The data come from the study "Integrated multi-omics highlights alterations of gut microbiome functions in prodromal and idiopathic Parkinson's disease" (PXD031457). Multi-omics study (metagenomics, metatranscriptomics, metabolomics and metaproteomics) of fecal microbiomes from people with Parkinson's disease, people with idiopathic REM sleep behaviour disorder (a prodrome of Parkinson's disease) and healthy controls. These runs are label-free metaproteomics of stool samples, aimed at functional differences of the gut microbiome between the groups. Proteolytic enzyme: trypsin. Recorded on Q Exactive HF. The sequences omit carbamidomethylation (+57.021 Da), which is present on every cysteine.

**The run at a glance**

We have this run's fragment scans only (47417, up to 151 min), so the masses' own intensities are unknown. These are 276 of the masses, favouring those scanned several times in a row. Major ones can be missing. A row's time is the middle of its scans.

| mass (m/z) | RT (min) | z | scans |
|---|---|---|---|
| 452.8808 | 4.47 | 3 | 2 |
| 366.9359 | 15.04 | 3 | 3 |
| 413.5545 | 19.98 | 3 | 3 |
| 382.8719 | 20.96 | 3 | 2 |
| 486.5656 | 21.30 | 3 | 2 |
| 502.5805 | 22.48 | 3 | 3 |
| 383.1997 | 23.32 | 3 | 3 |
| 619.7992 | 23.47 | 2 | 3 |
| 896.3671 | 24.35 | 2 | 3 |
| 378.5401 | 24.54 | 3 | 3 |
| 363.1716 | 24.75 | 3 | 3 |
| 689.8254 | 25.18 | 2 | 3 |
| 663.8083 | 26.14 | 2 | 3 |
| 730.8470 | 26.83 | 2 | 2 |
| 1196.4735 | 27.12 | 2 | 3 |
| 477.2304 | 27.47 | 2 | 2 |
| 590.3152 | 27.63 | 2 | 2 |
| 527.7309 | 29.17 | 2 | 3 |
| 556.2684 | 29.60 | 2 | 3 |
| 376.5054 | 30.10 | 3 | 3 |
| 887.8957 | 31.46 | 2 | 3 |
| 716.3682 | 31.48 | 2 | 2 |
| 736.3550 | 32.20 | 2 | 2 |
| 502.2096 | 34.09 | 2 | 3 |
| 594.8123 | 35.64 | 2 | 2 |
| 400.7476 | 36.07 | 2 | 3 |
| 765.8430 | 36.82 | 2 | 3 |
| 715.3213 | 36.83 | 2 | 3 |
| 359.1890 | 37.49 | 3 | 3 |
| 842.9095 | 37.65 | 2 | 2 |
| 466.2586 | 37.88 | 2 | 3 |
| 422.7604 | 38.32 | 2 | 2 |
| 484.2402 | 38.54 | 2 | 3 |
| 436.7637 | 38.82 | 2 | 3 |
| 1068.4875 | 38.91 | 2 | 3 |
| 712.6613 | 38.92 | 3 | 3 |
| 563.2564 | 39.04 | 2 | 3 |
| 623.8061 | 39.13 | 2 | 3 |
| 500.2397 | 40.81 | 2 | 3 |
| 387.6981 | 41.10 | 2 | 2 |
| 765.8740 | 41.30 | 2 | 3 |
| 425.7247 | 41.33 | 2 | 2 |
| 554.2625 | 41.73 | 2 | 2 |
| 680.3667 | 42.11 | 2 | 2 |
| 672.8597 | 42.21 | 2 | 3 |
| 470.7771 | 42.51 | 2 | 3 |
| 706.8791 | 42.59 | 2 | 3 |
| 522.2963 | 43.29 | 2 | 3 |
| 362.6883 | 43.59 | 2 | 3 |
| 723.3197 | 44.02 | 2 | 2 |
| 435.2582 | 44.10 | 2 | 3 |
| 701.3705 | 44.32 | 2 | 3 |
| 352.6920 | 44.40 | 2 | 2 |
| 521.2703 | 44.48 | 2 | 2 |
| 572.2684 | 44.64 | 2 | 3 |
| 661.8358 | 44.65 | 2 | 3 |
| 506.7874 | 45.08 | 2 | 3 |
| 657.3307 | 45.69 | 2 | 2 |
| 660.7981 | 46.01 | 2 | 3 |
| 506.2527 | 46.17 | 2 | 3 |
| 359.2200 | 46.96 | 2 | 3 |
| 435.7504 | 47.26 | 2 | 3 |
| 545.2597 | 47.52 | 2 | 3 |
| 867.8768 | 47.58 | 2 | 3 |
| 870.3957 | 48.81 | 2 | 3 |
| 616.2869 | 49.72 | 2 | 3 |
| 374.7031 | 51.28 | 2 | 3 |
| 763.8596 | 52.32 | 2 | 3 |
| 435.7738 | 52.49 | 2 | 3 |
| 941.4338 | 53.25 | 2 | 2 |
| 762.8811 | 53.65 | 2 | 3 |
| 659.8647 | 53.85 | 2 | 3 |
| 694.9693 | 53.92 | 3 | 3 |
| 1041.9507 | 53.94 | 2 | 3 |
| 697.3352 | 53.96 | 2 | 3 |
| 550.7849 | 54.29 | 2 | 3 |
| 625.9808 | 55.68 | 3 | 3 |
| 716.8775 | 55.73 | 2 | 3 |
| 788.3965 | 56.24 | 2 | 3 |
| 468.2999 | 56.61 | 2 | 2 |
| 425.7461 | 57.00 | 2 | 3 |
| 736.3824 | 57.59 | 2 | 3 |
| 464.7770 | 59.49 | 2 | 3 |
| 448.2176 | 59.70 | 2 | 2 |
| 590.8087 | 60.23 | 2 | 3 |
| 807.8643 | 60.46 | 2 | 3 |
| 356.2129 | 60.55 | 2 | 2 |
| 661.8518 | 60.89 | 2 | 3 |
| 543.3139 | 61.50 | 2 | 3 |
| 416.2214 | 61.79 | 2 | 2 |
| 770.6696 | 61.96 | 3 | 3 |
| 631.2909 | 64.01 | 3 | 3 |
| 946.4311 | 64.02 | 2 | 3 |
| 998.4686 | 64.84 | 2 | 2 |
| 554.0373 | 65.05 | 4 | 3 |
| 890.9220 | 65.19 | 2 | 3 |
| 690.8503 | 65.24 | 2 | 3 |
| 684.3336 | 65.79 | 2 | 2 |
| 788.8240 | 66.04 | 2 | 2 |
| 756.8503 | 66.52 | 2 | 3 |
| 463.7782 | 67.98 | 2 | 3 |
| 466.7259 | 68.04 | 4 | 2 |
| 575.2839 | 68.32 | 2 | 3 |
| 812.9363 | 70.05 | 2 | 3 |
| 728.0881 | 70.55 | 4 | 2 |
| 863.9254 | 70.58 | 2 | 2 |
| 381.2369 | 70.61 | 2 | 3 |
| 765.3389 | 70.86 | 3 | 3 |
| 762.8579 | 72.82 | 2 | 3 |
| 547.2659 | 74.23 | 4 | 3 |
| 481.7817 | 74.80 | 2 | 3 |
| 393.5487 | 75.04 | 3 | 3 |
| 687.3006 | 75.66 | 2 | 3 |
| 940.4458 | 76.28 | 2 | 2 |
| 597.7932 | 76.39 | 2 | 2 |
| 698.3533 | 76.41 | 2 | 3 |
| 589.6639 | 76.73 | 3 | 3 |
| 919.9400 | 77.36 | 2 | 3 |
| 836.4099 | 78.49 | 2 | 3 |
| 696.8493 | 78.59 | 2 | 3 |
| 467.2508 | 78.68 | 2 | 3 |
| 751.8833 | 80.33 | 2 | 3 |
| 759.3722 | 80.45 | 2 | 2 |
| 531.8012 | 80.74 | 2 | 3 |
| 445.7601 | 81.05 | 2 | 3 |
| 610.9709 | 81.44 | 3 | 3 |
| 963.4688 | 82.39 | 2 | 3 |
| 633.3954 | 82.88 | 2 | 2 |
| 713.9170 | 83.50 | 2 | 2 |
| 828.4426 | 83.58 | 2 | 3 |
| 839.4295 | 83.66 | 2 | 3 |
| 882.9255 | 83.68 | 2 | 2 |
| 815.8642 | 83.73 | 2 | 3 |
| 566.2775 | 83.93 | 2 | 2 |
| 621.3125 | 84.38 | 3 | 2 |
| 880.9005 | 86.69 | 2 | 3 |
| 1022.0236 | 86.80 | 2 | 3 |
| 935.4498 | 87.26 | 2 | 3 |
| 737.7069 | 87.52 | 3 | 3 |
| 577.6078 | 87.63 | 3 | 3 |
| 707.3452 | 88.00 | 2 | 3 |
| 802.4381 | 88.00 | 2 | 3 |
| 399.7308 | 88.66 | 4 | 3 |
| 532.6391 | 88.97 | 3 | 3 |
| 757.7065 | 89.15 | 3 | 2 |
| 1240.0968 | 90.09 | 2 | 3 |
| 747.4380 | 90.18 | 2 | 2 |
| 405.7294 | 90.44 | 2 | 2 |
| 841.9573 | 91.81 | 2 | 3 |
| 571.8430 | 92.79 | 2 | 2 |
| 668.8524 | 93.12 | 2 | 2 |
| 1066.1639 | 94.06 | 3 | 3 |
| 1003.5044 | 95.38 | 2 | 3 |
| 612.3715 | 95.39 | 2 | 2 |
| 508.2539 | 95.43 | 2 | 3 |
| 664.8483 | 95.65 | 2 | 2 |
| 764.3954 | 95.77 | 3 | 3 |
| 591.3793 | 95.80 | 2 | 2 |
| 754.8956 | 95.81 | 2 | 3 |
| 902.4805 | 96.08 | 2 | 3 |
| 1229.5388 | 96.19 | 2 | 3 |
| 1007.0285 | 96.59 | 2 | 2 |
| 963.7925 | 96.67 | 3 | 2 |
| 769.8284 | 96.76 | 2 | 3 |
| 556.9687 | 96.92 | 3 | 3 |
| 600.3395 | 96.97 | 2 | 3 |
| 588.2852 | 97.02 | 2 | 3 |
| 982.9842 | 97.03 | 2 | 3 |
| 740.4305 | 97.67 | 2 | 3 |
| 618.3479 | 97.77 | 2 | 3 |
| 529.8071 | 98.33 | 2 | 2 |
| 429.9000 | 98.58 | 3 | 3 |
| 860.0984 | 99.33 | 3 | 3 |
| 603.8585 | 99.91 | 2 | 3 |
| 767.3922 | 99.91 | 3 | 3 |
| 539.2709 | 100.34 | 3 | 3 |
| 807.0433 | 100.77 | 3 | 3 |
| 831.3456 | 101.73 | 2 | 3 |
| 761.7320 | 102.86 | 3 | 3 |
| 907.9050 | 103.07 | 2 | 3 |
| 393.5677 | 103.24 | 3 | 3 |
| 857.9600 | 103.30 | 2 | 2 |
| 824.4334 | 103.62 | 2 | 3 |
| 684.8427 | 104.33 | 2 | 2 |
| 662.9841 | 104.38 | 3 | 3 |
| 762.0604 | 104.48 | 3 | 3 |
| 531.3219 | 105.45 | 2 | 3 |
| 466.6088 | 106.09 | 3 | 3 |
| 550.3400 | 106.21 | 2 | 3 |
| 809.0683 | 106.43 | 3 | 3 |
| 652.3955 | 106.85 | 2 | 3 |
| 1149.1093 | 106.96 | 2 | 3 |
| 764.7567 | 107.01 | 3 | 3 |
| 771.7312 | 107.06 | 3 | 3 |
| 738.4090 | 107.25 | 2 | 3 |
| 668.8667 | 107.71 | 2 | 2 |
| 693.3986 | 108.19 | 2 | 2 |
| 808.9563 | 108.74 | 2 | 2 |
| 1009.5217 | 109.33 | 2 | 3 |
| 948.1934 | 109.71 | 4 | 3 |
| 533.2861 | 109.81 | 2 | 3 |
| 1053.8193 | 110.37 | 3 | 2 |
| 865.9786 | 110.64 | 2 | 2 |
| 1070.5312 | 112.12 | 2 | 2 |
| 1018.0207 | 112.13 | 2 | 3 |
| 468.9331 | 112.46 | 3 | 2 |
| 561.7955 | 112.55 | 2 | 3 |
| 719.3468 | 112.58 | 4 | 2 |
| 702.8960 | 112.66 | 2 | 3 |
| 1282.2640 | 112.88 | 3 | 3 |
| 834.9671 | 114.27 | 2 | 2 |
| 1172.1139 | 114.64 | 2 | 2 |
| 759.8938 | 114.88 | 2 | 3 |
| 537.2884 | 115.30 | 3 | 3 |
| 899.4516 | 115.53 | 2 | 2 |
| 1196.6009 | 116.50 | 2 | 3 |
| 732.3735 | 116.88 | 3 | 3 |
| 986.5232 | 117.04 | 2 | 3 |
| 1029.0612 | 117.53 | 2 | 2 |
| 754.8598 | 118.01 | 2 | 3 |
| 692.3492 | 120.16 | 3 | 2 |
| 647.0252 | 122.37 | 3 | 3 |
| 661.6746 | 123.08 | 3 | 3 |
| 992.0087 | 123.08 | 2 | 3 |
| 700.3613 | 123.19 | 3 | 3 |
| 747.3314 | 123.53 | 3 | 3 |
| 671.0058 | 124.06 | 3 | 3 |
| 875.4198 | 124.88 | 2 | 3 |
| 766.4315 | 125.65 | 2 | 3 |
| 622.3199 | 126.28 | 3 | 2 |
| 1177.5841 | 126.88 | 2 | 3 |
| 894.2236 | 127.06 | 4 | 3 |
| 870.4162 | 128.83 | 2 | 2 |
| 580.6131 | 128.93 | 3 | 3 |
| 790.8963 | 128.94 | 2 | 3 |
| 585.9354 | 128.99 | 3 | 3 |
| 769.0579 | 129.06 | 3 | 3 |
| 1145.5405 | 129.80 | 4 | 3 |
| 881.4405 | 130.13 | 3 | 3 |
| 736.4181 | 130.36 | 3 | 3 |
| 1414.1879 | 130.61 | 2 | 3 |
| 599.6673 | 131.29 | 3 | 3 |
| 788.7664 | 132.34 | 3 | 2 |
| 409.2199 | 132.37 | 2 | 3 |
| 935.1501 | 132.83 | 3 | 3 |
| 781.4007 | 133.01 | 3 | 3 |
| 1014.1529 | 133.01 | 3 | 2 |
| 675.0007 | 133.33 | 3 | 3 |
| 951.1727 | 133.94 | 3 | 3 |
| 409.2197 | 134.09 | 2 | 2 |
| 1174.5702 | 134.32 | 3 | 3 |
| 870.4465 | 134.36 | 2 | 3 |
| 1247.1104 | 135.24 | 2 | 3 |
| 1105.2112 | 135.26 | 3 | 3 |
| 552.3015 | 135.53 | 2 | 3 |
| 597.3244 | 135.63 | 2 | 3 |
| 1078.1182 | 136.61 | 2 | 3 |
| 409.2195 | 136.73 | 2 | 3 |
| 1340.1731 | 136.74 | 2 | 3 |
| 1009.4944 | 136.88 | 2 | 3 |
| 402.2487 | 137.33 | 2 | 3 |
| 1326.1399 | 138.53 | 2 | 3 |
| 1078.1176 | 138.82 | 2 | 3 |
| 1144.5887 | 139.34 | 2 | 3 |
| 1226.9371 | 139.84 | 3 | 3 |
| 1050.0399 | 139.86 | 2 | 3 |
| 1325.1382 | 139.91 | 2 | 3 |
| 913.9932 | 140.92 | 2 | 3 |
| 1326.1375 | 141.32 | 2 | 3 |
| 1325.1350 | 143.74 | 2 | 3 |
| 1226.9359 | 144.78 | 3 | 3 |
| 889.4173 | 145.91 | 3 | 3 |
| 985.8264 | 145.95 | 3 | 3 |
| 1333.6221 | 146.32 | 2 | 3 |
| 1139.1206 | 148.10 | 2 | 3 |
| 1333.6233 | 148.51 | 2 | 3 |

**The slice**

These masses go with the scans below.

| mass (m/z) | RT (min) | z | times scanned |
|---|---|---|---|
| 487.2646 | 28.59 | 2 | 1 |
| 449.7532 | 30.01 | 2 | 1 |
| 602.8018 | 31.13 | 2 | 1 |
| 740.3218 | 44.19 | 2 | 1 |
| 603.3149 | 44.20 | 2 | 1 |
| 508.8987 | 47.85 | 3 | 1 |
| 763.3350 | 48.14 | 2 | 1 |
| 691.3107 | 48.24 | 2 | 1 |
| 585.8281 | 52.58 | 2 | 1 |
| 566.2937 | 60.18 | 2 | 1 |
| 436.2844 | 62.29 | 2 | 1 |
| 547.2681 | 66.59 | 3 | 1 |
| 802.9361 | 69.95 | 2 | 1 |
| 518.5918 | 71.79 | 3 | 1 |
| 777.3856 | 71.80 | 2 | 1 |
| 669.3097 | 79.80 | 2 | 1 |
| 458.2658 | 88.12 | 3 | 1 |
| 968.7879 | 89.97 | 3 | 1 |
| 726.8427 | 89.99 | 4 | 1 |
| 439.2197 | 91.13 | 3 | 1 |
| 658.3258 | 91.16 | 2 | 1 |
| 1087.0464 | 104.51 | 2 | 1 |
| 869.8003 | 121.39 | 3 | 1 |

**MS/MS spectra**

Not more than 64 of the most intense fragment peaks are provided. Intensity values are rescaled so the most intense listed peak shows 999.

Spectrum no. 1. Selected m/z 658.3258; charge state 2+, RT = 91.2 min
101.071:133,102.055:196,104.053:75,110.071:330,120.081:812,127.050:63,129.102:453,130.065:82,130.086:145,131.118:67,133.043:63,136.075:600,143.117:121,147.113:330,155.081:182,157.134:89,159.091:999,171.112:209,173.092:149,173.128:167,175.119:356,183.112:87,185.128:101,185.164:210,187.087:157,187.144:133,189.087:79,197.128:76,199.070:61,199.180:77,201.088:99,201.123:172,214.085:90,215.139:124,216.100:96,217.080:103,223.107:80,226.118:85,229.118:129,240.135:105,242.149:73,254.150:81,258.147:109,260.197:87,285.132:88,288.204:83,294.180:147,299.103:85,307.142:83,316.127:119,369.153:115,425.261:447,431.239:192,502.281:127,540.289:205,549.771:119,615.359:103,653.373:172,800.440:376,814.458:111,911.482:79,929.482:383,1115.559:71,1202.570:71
Marked peaks: 102.055 a1 | 110.071 H immonium | 120.081 F immonium | 159.091 W immonium | 173.092 a2 | 175.119 y1 | 201.088 b2 | 201.123 internal ID-CO | 229.118 internal ID | 288.204 y2 | 316.127 internal WE | 369.153 b3-H2O | 425.261 y3 | 540.289 y4 | 549.771 y8-NH3 2+ | 653.373 y5 | 800.440 y6 | 911.482 y7-H2O | 929.482 y7 | 1115.559 y8
Suggested sequence: EAWEFIDHLR
P(correct): 0.99
Other possibilities: none in contention

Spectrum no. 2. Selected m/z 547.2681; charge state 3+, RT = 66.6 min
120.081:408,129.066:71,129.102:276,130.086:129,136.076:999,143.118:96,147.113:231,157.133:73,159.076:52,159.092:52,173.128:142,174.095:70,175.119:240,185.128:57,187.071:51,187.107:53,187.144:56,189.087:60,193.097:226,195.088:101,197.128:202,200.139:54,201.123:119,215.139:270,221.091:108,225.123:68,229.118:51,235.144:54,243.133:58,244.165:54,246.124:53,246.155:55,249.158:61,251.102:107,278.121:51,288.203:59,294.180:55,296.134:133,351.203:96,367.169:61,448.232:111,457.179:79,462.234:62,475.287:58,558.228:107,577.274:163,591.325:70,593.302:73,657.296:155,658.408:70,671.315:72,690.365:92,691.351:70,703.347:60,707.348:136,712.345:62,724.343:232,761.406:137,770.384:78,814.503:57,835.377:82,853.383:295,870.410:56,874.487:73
Marked peaks: 120.081 F immonium | 129.102 y1-H2O | 130.086 y1-NH3 | 136.076 Y immonium | 147.113 y1 | 173.128 a2 | 201.123 b2 | 294.180 y2 | 296.134 internal TGH | 351.203 y3 | 457.179 internal GHFD | 462.234 y4-NH3 | 593.302 y5 | 657.296 b6 | 707.348 y6 | 770.384 b7 | 853.383 y7-NH3 | 870.410 y7
Suggested sequence: VTGHFDIYNNQGFK
P(correct): 0.99
Other possibilities: none in contention

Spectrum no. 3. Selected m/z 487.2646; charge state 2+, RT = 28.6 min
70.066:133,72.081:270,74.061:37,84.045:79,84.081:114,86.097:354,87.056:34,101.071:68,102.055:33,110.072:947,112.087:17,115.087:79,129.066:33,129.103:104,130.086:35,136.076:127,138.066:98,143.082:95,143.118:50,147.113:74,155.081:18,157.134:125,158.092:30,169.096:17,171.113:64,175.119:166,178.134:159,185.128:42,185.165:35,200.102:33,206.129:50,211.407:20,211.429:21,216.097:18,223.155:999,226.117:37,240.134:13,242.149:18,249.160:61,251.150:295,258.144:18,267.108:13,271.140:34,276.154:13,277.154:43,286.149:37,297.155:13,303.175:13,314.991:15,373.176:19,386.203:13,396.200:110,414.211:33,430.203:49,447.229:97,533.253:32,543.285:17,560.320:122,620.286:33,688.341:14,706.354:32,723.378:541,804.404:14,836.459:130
Marked peaks: 84.045 Q-NH3 immonium | 86.097 L/I immonium | 101.071 Q immonium | 110.072 H immonium | 112.087 R-NH3 immonium | 136.076 Y immonium | 143.118 internal IG-CO | 158.092 y1-NH3 | 171.113 internal IG | 175.119 y1 | 216.097 internal SQ | 223.155 a2 | 240.134 internal IGS-H2O | 249.160 internal IY-CO | 251.150 b2 | 258.144 internal IGS | 277.154 internal IY | 286.149 y2-NH3 | 303.175 y2 | 373.176 y3-NH3 | 386.203 internal IGSQ | 396.200 b3-H2O | 414.211 b3 | 430.203 y4-NH3 | 447.229 y4 | 543.285 y5-NH3 | 560.320 y5 | 706.354 y6-NH3 | 723.378 y6 | 836.459 y7
Suggested sequence: HIYIGSQR
P(correct): 0.99
Other possibilities: none in contention

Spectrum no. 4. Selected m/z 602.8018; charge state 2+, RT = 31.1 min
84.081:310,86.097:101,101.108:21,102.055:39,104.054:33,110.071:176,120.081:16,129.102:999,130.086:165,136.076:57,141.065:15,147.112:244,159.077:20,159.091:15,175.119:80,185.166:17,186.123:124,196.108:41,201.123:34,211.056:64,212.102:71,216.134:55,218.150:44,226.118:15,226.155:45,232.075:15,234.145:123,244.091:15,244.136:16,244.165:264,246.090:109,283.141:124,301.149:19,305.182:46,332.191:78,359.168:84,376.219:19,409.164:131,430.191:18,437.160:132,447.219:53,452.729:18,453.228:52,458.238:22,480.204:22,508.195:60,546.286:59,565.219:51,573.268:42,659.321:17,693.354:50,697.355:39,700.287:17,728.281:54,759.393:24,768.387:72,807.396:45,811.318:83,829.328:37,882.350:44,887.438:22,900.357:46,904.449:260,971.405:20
Marked peaks: 84.081 K-NH3 immonium | 101.108 K immonium | 120.081 F immonium | 129.102 y1-H2O | 130.086 y1-NH3 | 147.112 y1 | 201.123 y2-NH3 | 218.150 y2 | 283.141 b3-H2O | 301.149 b3 | 332.191 y3 | 359.168 internal PNF | 430.191 y4-NH3 | 447.219 y4 | 452.729 y8 2+ | 458.238 internal PNFV | 546.286 y5 | 573.268 internal PNFVD | 693.354 y6 | 807.396 y7 | 904.449 y8
Suggested sequence: DGKPNFVDNAK
P(correct): 0.99
Other possibilities: none in contention

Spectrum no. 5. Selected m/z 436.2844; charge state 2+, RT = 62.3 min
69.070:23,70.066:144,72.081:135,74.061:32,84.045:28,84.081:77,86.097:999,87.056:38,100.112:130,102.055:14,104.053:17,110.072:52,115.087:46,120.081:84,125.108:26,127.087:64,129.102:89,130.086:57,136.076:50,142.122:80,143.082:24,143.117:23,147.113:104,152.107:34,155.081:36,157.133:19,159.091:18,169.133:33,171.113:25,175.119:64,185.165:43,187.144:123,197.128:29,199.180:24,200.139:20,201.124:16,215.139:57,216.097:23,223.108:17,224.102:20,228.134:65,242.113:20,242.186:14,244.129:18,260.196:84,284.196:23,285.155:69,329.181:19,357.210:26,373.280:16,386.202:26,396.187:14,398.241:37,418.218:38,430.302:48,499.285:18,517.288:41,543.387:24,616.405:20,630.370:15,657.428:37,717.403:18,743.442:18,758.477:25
Marked peaks: 74.061 T immonium | 84.081 K-NH3 immonium | 86.097 L/I immonium | 87.056 N immonium | 129.102 y1-H2O | 130.086 y1-NH3 | 143.117 internal LG-CO | 147.113 y1 | 171.113 internal LG | 187.144 a2 | 197.128 b2-H2O | 200.139 internal NL-CO | 215.139 b2 | 216.097 internal TN | 228.134 internal NL | 242.186 y2-H2O | 260.196 y2 | 284.196 internal LGI | 285.155 internal NLG | 329.181 b3 | 373.280 y3 | 386.202 internal TNLG | 398.241 internal NLGI | 430.302 y4 | 499.285 b5 | 543.387 y5 | 657.428 y6 | 758.477 y7
Suggested sequence: LTNLGILK
P(correct): 0.45
Other possibilities: LTNLGIIK, 0.45
The sequence fits with Ile and with Leu.

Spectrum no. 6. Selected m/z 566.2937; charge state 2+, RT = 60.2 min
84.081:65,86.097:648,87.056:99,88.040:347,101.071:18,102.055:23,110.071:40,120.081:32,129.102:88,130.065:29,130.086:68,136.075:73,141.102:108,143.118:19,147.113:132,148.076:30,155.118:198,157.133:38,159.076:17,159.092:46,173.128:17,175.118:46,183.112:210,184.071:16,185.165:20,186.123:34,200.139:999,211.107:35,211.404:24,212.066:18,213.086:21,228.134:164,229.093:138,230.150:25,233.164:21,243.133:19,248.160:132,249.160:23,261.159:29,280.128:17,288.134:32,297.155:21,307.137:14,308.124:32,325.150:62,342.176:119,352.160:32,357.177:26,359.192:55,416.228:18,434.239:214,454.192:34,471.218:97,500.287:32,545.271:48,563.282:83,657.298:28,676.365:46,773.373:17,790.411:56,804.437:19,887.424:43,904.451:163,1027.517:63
Marked peaks: 84.081 K-NH3 immonium | 86.097 L/I immonium | 87.056 a1 | 102.055 E immonium | 129.102 y1-H2O | 130.086 y1-NH3 | 147.113 y1 | 159.092 W immonium | 200.139 a2 | 211.107 b2-NH3 | 228.134 b2 | 229.093 internal NN | 230.150 y2-H2O | 243.133 internal LE | 248.160 y2 | 288.134 internal WT | 325.150 b3-NH3 | 342.176 b3 | 357.177 internal NLE | 416.228 y3-H2O | 434.239 y3 | 471.218 internal NNLE | 545.271 y4-H2O | 563.282 y4 | 676.365 y5 | 790.411 y6 | 887.424 y7-NH3 | 904.451 y7
Suggested sequence: NINNLEWTK
P(correct): 0.99
Other possibilities: none in contention

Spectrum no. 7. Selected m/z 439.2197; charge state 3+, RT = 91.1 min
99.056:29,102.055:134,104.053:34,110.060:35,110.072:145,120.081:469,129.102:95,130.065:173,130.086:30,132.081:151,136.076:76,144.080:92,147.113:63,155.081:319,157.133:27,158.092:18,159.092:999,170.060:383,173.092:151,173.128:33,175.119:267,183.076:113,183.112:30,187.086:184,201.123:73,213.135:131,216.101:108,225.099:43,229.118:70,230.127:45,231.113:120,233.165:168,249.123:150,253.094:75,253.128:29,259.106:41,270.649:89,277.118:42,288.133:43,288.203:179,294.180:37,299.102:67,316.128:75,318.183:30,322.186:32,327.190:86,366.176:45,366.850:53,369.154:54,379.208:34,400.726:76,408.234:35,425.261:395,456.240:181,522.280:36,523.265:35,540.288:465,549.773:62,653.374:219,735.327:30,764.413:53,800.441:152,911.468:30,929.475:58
Same neutral mass as scan 1, in a different charge state and at about the same time. The peaks in common include scan 1's y1, y2, y3, y4, y5, y6 and y7.
Marked peaks: 102.055 a1 | 110.072 H immonium | 120.081 F immonium | 158.092 y1-NH3 | 159.092 W immonium | 173.092 a2 | 175.119 y1 | 183.076 b2-H2O | 201.123 internal ID-CO | 213.135 y3 2+ | 225.099 internal DH-CO | 229.118 internal ID | 249.123 internal EF-CO | 253.094 internal DH | 259.106 internal EF-H2O | 270.649 y4 2+ | 277.118 internal EF | 288.133 internal WE-CO | 288.203 y2 | 316.128 internal WE | 318.183 y5-H2O 2+ | 327.190 y5 2+ | 366.176 internal IDH | 369.154 b3-H2O | 400.726 y6 2+ | 408.234 y3-NH3 | 425.261 y3 | 456.240 y7-H2O 2+ | 522.280 y4-H2O | 523.265 y4-NH3 | 540.288 y4 | 549.773 y8-NH3 2+ | 653.374 y5 | 800.441 y6 | 911.468 y7-H2O | 929.475 y7
Suggested sequence: EAWEFIDHLR
P(correct): 0.99
Other possibilities: none in contention

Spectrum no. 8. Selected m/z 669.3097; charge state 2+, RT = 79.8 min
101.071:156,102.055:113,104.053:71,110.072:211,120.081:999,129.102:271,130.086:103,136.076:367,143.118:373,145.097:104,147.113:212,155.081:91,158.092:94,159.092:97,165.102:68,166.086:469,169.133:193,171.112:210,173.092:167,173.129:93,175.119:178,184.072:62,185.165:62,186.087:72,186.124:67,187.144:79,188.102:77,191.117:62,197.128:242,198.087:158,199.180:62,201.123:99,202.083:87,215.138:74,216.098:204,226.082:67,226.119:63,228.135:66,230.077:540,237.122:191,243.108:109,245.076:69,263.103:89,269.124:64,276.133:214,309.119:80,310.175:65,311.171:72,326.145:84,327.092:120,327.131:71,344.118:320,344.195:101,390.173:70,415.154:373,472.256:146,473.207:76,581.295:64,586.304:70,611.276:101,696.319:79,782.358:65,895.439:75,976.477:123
Marked peaks: 101.071 Q immonium | 120.081 F immonium | 166.086 y1 | 202.083 a2 | 230.077 b2 | 237.122 y2 | 327.092 b3-NH3 | 344.118 b3 | 344.195 internal PVF | 390.173 internal FQN | 415.154 b4 | 472.256 internal PVFQ | 611.276 b6 | 976.477 y9-H2O
Suggested sequence: NDNAPVFQNTAF
P(correct): 0.99
Other possibilities: none in contention

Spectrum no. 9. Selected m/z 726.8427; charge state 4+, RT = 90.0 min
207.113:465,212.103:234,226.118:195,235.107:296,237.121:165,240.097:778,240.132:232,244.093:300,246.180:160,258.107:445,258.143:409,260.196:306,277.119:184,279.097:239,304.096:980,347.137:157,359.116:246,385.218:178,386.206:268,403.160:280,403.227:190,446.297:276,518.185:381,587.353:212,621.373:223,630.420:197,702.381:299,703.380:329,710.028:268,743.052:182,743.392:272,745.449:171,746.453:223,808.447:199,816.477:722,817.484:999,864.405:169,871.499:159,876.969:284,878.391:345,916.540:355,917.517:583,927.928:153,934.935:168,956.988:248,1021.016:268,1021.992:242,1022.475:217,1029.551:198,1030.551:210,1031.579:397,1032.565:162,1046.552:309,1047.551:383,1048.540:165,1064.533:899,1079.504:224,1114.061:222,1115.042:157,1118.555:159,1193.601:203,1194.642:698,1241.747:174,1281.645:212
Marked peaks: 244.093 internal GDA | 260.196 y2 | 304.096 b3 | 359.116 internal GDAD | 621.373 y10 2+ | 710.028 y19 3+ | 743.052 y20 3+ | 743.392 y20 3+ M+1 | 808.447 y14 2+ | 871.499 y7 | 876.969 y15 2+ | 956.988 y16 2+ | 1021.016 y18 2+ | 1064.533 y19 2+ | 1114.061 y20 2+ | 1241.747 y10
Suggested sequence: MGDADGMVSGACHSTADTLRPCLQILK
P(correct): 0.90
Other possibilities: none in contention
Probable co-eluting peptide: GLSFETLDAIQQK (2+, m/z 725.38): 258.143 b3 | 403.227 y3 | 587.353 y5 | 702.381 y6

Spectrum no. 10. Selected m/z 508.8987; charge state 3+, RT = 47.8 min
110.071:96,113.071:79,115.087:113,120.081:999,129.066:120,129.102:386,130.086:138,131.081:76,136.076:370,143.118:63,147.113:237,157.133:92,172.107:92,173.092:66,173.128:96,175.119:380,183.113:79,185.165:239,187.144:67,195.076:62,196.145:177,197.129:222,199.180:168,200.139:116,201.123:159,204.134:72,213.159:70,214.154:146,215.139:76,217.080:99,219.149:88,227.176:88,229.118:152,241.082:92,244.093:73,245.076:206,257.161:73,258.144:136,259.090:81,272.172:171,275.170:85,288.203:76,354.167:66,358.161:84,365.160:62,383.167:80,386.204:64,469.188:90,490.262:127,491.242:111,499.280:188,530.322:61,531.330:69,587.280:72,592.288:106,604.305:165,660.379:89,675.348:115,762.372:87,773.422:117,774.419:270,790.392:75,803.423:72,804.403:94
Marked peaks: 120.081 F immonium | 129.102 y1-H2O | 130.086 y1-NH3 | 147.113 y1 | 241.082 b2-H2O | 257.161 y2-H2O | 258.144 y2-NH3 | 259.090 b2 | 275.170 y2 | 354.167 b3-H2O | 358.161 internal ELD | 386.204 y3-NH3 | 469.188 b4-H2O | 490.262 y4 | 587.280 y5-NH3 | 604.305 y5 | 675.348 y6 | 762.372 y7
Suggested sequence: EELDEFSANSQQK
P(correct): 0.99
Other possibilities: none in contention

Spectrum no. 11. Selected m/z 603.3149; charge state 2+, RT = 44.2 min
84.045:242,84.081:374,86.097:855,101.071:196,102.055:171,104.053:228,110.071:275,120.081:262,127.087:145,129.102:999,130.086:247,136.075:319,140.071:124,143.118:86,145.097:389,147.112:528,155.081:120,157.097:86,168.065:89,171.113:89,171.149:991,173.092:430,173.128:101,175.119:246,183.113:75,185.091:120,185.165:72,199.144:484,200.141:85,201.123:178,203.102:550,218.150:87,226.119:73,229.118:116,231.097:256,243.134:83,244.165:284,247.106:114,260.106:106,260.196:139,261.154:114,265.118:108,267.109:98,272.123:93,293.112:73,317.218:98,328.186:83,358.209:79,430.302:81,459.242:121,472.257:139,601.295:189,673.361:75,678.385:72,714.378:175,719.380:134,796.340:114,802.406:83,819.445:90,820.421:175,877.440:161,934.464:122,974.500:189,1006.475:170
Marked peaks: 84.081 K-NH3 immonium | 129.102 y1-H2O | 130.086 y1-NH3 | 145.097 a2 | 147.112 y1 | 155.081 b2-H2O | 173.092 b2 | 200.141 y2-H2O | 201.123 y2-NH3 | 218.150 y2 | 244.165 a3 | 317.218 y3 | 802.406 y8-NH3 | 819.445 y8 | 934.464 y9
Suggested sequence: TAVDSGVCVVAK
P(correct): 0.95
Other possibilities: none in contention
Probable co-eluting peptide: TEGPTCEGIIK (2+, m/z 602.80): 231.097 b2 | 260.196 y2 | 430.302 y4 | 719.380 y6 | 820.421 y7 | 974.500 y9

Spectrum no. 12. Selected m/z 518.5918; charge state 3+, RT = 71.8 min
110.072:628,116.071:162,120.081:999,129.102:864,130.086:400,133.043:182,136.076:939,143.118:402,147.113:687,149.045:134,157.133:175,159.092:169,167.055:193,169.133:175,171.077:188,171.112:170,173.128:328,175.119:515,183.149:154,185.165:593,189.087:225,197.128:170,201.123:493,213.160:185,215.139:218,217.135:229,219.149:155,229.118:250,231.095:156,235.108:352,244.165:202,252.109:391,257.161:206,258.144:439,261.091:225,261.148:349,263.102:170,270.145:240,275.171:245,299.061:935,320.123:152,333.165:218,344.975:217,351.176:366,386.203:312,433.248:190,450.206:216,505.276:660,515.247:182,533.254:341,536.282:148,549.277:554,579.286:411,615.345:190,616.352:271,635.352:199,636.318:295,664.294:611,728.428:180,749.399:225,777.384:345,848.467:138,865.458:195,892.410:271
Marked peaks: 110.072 H immonium | 129.102 y1-H2O | 130.086 y1-NH3 | 147.113 y1 | 171.112 a2 | 257.161 y2-H2O | 258.144 y2-NH3 | 275.171 y2 | 351.176 internal HNV | 386.203 y3-H2O | 450.206 b4 | 515.247 y4-H2O | 533.254 y4 | 549.277 b5 | 664.294 y5 | 777.384 b7 | 892.410 y7
Suggested sequence: TPHNVIDIMEEQK
P(correct): 0.99
Other possibilities: none in contention

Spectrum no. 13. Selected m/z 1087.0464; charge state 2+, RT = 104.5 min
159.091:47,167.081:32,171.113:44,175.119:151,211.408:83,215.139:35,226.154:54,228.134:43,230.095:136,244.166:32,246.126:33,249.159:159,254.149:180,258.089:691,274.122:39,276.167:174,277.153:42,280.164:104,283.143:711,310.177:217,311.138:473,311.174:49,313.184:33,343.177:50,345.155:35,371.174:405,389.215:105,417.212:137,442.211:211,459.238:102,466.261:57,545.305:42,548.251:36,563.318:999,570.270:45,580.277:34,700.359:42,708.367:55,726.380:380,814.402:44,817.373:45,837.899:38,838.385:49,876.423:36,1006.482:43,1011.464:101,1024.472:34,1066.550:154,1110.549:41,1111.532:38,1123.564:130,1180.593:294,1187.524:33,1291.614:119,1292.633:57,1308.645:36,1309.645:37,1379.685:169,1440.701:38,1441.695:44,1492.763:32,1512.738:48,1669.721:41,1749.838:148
Marked peaks: 230.095 internal PC-CO | 246.126 internal CI-CO | 254.149 internal PGV | 258.089 internal PC | 274.122 internal CI | 283.143 a2 | 310.177 y2 | 311.138 b2 | 313.184 internal IAQ | 345.155 internal CIA | 371.174 internal IPC | 417.212 internal VYPG | 442.211 internal PCIA | 466.261 y4 | 563.318 y5 | 570.270 internal PCIAQ | 726.380 y6 | 1066.550 y10 | 1123.564 y11 | 1180.593 y12 | 1187.524 b11-NH3 | 1291.614 y13-NH3 | 1308.645 y13 | 1309.645 y13 M+1 | 1379.685 y14 | 1492.763 y15 | 1749.838 y17
Suggested sequence: YFIPCIAQGGPGSVYPGVYK
P(correct): 0.99
Other possibilities: none in contention

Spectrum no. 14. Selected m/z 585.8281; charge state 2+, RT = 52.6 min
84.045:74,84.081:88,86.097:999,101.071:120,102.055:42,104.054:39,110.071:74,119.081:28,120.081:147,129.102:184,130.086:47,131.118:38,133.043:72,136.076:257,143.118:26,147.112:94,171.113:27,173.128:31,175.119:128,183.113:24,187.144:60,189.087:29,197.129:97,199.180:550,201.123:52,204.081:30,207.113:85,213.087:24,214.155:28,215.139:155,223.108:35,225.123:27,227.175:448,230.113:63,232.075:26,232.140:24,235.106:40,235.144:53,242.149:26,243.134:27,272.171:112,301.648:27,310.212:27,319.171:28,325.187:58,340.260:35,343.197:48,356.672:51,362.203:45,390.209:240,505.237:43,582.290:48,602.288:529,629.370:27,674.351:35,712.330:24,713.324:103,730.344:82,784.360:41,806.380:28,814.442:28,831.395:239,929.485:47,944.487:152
Marked peaks: 84.045 Q-NH3 immonium | 86.097 L/I immonium | 101.071 Q immonium | 175.119 y1 | 187.144 internal LT-CO | 197.129 internal LT-H2O | 199.180 a2 | 213.087 internal PD | 215.139 internal LT | 227.175 b2 | 230.113 internal TQ | 232.140 y2 | 301.648 y6 2+ | 319.171 y3 | 325.187 internal LTQ-H2O | 340.260 b3 | 343.197 internal LTQ | 356.672 y7-H2O 2+ | 390.209 y4 | 505.237 y5 | 602.288 y6 | 712.330 y7-H2O | 713.324 y7-NH3 | 730.344 y7 | 831.395 y8 | 944.487 y9
Suggested sequence: LLLTQPDASGR
P(correct): 0.99
Other possibilities: none in contention

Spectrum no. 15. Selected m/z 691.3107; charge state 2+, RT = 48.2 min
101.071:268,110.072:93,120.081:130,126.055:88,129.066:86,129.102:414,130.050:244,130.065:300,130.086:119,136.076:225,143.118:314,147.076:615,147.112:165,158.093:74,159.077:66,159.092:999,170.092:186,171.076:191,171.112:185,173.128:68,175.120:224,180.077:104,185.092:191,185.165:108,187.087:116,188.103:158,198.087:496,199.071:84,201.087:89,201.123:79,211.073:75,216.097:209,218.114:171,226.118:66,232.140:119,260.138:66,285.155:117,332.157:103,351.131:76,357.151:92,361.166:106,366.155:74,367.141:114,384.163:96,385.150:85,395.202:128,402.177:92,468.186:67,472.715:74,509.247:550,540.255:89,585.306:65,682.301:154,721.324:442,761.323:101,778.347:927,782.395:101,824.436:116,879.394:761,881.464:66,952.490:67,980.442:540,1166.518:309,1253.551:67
Marked peaks: 101.071 a1 | 136.076 Y immonium | 158.093 y1-NH3 | 159.077 internal TG | 159.092 W immonium | 175.120 y1 | 188.103 a2 | 198.087 b2-H2O | 199.071 b2-NH3 | 216.097 b2 | 232.140 y2 | 361.166 y6 2+ | 384.163 b3-H2O | 385.150 b3-NH3 | 395.202 y3 | 402.177 b3 | 509.247 y4 | 682.301 prec-H2O 2+ | 721.324 y6 | 761.323 y7-NH3 | 778.347 y7 | 879.394 y8 | 980.442 y9 | 1166.518 y10 | 1253.551 y11
Suggested sequence: QSWTTGPDNYGR
P(correct): 0.99
Other possibilities: none in contention

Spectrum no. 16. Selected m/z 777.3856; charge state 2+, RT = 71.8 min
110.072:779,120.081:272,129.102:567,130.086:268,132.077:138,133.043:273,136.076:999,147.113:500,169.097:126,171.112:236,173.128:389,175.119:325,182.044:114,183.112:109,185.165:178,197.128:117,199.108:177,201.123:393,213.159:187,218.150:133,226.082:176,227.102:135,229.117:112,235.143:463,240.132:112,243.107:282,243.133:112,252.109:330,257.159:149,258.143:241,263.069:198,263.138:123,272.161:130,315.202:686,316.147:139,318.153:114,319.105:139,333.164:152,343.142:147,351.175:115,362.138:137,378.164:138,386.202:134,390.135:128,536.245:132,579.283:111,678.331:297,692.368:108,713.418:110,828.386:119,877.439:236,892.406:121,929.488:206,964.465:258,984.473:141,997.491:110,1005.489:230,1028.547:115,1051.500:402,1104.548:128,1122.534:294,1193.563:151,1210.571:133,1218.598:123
Marked peaks: 110.072 H immonium | 129.102 y1-H2O | 130.086 y1-NH3 | 147.113 y1 | 171.112 a2 | 199.108 b2 | 257.159 y2-H2O | 258.143 y2-NH3 | 318.153 b3-H2O | 351.175 internal HNV | 386.202 y3-H2O | 390.135 internal MEE | 678.331 y11 2+ | 892.406 y7 | 1005.489 y8 | 1104.548 y9 | 1218.598 y10
Suggested sequence: TPHNVIDIMEEQK
P(correct): 0.99
Other possibilities: none in contention

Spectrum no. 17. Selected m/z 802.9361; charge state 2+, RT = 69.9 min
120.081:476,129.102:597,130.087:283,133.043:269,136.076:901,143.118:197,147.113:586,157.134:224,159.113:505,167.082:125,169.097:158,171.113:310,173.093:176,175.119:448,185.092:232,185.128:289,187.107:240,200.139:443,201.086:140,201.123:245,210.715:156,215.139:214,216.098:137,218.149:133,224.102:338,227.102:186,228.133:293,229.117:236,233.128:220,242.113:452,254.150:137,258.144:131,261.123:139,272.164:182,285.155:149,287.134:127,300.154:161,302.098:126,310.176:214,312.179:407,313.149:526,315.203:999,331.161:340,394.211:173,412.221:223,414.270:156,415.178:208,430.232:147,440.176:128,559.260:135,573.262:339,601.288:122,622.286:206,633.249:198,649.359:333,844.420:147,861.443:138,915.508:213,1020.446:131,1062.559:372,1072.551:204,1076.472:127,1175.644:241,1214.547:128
Marked peaks: 120.081 F immonium | 129.102 y1-H2O | 130.087 y1-NH3 | 147.113 y1 | 200.139 y2-H2O | 201.123 y2-NH3 | 218.149 y2 | 242.113 b3-H2O | 285.155 internal ANV | 287.134 internal NTA | 313.149 b4-H2O | 315.203 y3 | 331.161 b4 | 412.221 b5-H2O | 414.270 y4 | 430.232 b5 | 1062.559 y10 | 1175.644 y11
Suggested sequence: GTTAVLFTNTANVPAK
P(correct): 0.90
Other possibilities: none in contention

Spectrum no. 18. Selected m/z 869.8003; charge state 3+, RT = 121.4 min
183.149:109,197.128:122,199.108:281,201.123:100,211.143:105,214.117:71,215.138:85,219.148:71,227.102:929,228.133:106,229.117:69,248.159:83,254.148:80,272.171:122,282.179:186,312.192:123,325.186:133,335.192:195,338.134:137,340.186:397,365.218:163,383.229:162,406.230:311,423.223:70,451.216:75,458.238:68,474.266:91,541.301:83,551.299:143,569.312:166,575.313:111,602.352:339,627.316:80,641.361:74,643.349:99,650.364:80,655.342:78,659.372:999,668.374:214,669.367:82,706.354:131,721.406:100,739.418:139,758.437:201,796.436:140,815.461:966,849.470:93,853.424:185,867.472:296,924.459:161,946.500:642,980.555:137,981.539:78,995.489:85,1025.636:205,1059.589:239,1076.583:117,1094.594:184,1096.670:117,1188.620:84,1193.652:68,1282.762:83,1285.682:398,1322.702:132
Marked peaks: 183.149 a2 | 197.128 internal PV | 199.108 internal EP-CO | 201.123 internal VE-CO | 211.143 b2 | 214.117 internal GGV | 227.102 internal EP | 228.133 internal VAG | 229.117 internal VE | 248.159 y2 | 254.148 internal VGP | 282.179 b3 | 325.186 internal GPVA | 335.192 y3 | 340.186 internal PEI | 365.218 b4-H2O | 383.229 b4 | 406.230 y4 | 458.238 internal ATWV | 551.299 b5-H2O | 569.312 b5 | 602.352 y6 | 627.316 internal PEIMGV | 641.361 y7-H2O | 643.349 y13 2+ | 650.364 b6-H2O | 659.372 y7 | 668.374 b6 | 721.406 b7-H2O | 739.418 b7 | 758.437 y8 | 796.436 b8 | 815.461 y9 | 849.470 b9-H2O | 867.472 b9 | 946.500 y10 | 980.555 b10 | 1059.589 y11 | 1076.583 b12-H2O | 1094.594 b12 | 1188.620 y12 | 1193.652 b13 | 1285.682 y13 | 1322.702 b14
Suggested sequence: PLATWVAGALGGVEPEIMGVGPVASTK
P(correct): 0.99
Other possibilities: none in contention

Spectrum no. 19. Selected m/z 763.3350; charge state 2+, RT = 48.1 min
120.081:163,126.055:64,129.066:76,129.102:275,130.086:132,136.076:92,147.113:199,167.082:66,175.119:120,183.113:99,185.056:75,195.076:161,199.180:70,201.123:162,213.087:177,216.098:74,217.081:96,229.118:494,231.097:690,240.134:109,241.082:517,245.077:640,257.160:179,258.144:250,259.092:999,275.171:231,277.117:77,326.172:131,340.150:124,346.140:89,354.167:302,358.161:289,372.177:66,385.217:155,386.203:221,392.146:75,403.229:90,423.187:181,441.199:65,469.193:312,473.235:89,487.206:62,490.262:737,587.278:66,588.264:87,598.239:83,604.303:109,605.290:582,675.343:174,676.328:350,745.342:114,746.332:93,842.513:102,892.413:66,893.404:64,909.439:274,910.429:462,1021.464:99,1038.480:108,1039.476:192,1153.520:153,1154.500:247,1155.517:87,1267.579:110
Against scan 10, this peptide measures about 0.98 Da heavier. Shared peaks include that scan's b2, y1, y2 and y4. Moved by the same mass: that scan's y5 to 605.290, y6 to 676.328.
Marked peaks: 120.081 F immonium | 129.102 y1-H2O | 130.086 y1-NH3 | 147.113 y1 | 201.123 internal LD-CO | 216.098 internal SQ | 217.081 internal DE-CO | 229.118 internal LD | 231.097 a2 | 241.082 b2-H2O | 245.077 internal DE | 257.160 y2-H2O | 258.144 y2-NH3 | 259.092 b2 | 275.171 y2 | 277.117 internal EF | 340.150 internal ELD-H2O | 354.167 b3-H2O | 358.161 internal ELD | 372.177 b3 | 385.217 y3-H2O | 386.203 y3-NH3 | 392.146 internal DEF | 403.229 y3 | 469.193 b4-H2O | 473.235 y4-NH3 | 487.206 b4 | 490.262 y4 | 587.278 y5-H2O | 588.264 y5-NH3 | 598.239 b5-H2O | 605.290 y5 | 676.328 y6 | 745.342 y7-H2O | 746.332 y7-NH3 | 892.413 y8-H2O | 893.404 y8-NH3 | 910.429 y8 | 1021.464 y9-H2O | 1039.476 y9 | 1154.500 y10 | 1267.579 y11
Suggested sequence: EELDEFSAN[Deamidated]SQQK
P(correct): 0.98
Other possibilities: none in contention

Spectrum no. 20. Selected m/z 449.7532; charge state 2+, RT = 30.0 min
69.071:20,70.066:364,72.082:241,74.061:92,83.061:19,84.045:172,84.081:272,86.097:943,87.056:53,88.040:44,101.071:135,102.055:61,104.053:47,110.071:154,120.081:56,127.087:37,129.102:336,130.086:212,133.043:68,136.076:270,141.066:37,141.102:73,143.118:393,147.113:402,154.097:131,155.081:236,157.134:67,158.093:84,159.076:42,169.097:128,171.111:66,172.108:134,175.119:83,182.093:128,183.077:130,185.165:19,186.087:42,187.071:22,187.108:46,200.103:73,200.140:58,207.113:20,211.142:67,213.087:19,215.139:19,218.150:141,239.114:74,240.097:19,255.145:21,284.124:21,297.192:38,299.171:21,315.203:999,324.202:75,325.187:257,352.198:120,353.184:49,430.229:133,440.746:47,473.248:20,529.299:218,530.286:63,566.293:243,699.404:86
Marked peaks: 70.066 P immonium | 72.082 V immonium | 84.045 Q-NH3 immonium | 84.081 K-NH3 immonium | 86.097 L/I immonium | 88.040 D immonium | 101.071 a1 | 129.102 y1-H2O | 130.086 y1-NH3 | 141.102 internal PA-CO | 143.118 internal GI-CO | 147.113 y1 | 169.097 internal PA | 171.111 internal GI | 172.108 a2 | 182.093 b2-H2O | 183.077 b2-NH3 | 200.103 b2 | 200.140 y2-H2O | 213.087 internal DP | 218.150 y2 | 239.114 b3-H2O | 240.097 b3-NH3 | 284.124 internal DPA | 297.192 y3-H2O | 315.203 y3 | 352.198 b4-H2O | 353.184 b4-NH3 | 430.229 y4 | 440.746 prec-H2O 2+ | 529.299 y5 | 566.293 b6-H2O | 699.404 y7
Suggested sequence: QAGIVDPAK
P(correct): 0.99
Other possibilities: none in contention

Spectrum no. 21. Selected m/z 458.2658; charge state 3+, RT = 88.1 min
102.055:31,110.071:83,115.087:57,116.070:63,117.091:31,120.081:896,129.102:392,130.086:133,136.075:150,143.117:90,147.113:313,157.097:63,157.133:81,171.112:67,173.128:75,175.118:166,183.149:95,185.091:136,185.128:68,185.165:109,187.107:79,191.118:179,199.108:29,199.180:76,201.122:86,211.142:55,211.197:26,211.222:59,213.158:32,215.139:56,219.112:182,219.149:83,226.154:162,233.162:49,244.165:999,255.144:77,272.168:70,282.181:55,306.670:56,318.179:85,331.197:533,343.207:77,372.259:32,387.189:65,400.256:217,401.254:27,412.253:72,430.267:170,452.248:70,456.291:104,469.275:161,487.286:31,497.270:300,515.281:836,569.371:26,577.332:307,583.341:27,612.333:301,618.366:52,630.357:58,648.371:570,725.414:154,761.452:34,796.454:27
Marked peaks: 120.081 F immonium | 129.102 y1-H2O | 130.086 y1-NH3 | 143.117 internal GI-CO | 147.113 y1 | 157.097 y3-H2O 2+ | 157.133 internal LA-CO | 171.112 internal GI | 183.149 internal PL-CO | 185.091 internal SP | 185.128 internal LA | 187.107 internal VS | 191.118 internal AF-CO | 211.142 internal PL | 219.112 internal AF | 226.154 y2-H2O | 244.165 y2 | 282.181 internal PLA | 306.670 b6 2+ | 318.179 internal AFV | 331.197 y3 | 372.259 a4 | 387.189 internal TGID | 400.256 b4 | 412.253 y4-H2O | 430.267 y4 | 487.286 a5 | 497.270 b5-H2O | 515.281 b5 | 577.332 y5 | 612.333 b6 | 630.357 y6-H2O | 648.371 y6 | 725.414 b7 | 761.452 y7 | 796.454 b8
Suggested sequence: KTGIDPLAFVSPK
P(correct): 0.99
Other possibilities: none in contention

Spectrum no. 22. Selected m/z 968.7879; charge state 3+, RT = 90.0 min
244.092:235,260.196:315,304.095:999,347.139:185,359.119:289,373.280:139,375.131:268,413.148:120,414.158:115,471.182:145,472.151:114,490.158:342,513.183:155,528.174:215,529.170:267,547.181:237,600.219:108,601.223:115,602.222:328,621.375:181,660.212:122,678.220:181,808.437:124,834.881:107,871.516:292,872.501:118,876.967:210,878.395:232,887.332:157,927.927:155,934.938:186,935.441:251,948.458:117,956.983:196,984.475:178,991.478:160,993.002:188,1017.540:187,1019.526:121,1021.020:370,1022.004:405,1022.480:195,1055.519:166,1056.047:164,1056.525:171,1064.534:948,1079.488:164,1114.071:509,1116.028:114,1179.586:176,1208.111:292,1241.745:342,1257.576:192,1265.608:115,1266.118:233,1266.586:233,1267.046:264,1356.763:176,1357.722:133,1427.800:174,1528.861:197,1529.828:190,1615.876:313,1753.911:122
Same neutral mass as scan 9, at another charge and at about the same time. The peaks in common include scan 9's y10, y10 2+, y14 2+, y15 2+, y16 2+, y18 2+, y19 2+ and y20 2+.
Marked peaks: 244.092 internal GDA | 260.196 y2 | 304.095 b3 | 347.139 a4 | 359.119 internal GDAD | 373.280 y3 | 375.131 b4 | 472.151 b5-H2O | 490.158 b5 | 529.170 b6-H2O | 547.181 b6 | 621.375 y10 2+ | 660.212 b7-H2O | 678.220 b7 | 808.437 y14 2+ | 871.516 y7 | 876.967 y15 2+ | 956.983 y16 2+ | 1021.020 y18 2+ | 1055.519 y19-H2O 2+ | 1064.534 y19 2+ | 1114.071 y20 2+ | 1179.586 y21 2+ | 1208.111 y22 2+ | 1241.745 y10 | 1265.608 y23 2+ | 1266.118 y23 2+ M+1 | 1356.763 y11 | 1427.800 y12 | 1528.861 y13 | 1615.876 y14
Suggested sequence: MGDADGMVSGACHSTADTLRPCLQILK
P(correct): 0.99
Other possibilities: none in contention

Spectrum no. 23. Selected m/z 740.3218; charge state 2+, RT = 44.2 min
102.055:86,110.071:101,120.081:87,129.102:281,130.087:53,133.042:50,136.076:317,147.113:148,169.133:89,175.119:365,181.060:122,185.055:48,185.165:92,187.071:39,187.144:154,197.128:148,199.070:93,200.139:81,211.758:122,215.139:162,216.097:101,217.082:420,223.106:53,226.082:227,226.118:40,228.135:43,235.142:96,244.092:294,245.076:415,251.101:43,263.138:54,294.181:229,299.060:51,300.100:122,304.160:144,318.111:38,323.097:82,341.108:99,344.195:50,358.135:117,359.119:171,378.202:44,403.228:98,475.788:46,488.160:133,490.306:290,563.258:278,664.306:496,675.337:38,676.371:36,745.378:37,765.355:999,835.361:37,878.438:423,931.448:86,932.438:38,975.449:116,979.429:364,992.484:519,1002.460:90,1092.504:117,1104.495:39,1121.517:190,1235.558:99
Marked peaks: 102.055 E immonium | 133.042 C(cam) immonium | 175.119 y1 | 187.144 internal LT-CO | 197.128 internal LT-H2O | 200.139 internal NL-CO | 215.139 internal LT | 216.097 internal EN-CO | 217.082 a2 | 226.082 internal EN-H2O | 228.135 internal NL | 244.092 internal EN | 245.076 b2 | 304.160 y2 | 341.108 b3-H2O | 358.135 internal NEN | 359.119 b3 | 403.228 y3 | 488.160 b4 | 563.258 y4 | 664.306 y5 | 765.355 y6 | 878.438 y7 | 975.449 y8-NH3 | 992.484 y8 | 1104.495 y9-NH3 | 1121.517 y9 | 1235.558 y10
Suggested sequence: DENENLTTCVER
P(correct): 0.99
Other possibilities: none in contention

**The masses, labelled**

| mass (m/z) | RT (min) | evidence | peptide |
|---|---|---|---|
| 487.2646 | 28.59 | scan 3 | HIYIGSQR |
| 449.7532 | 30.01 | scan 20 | QAGIVDPAK |
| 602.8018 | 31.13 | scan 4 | DGKPNFVDNAK |
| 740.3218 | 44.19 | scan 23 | DENENLTTCVER |
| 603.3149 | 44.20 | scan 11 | TAVDSGVCVVAK |
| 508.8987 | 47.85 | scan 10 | EELDEFSANSQQK |
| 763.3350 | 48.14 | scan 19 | EELDEFSAN[Deamidated]SQQK |
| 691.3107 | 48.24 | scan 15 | QSWTTGPDNYGR |
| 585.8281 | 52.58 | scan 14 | LLLTQPDASGR |
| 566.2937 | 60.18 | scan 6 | NINNLEWTK |
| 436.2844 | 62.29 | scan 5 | LTNLGILK (I or L uncertain) |
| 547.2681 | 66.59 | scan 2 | VTGHFDIYNNQGFK |
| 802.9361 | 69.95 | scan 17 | GTTAVLFTNTANVPAK |
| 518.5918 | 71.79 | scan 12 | TPHNVIDIMEEQK |
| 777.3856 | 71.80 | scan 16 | TPHNVIDIMEEQK |
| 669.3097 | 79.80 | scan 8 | NDNAPVFQNTAF |
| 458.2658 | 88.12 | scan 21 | KTGIDPLAFVSPK |
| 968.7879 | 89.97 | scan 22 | MGDADGMVSGACHSTADTLRPCLQILK |
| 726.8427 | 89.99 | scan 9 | MGDADGMVSGACHSTADTLRPCLQILK |
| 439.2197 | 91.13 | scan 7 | EAWEFIDHLR |
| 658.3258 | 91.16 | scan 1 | EAWEFIDHLR |
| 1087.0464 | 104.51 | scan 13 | YFIPCIAQGGPGSVYPGVYK |
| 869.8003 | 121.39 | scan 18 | PLATWVAGALGGVEPEIMGVGPVASTK |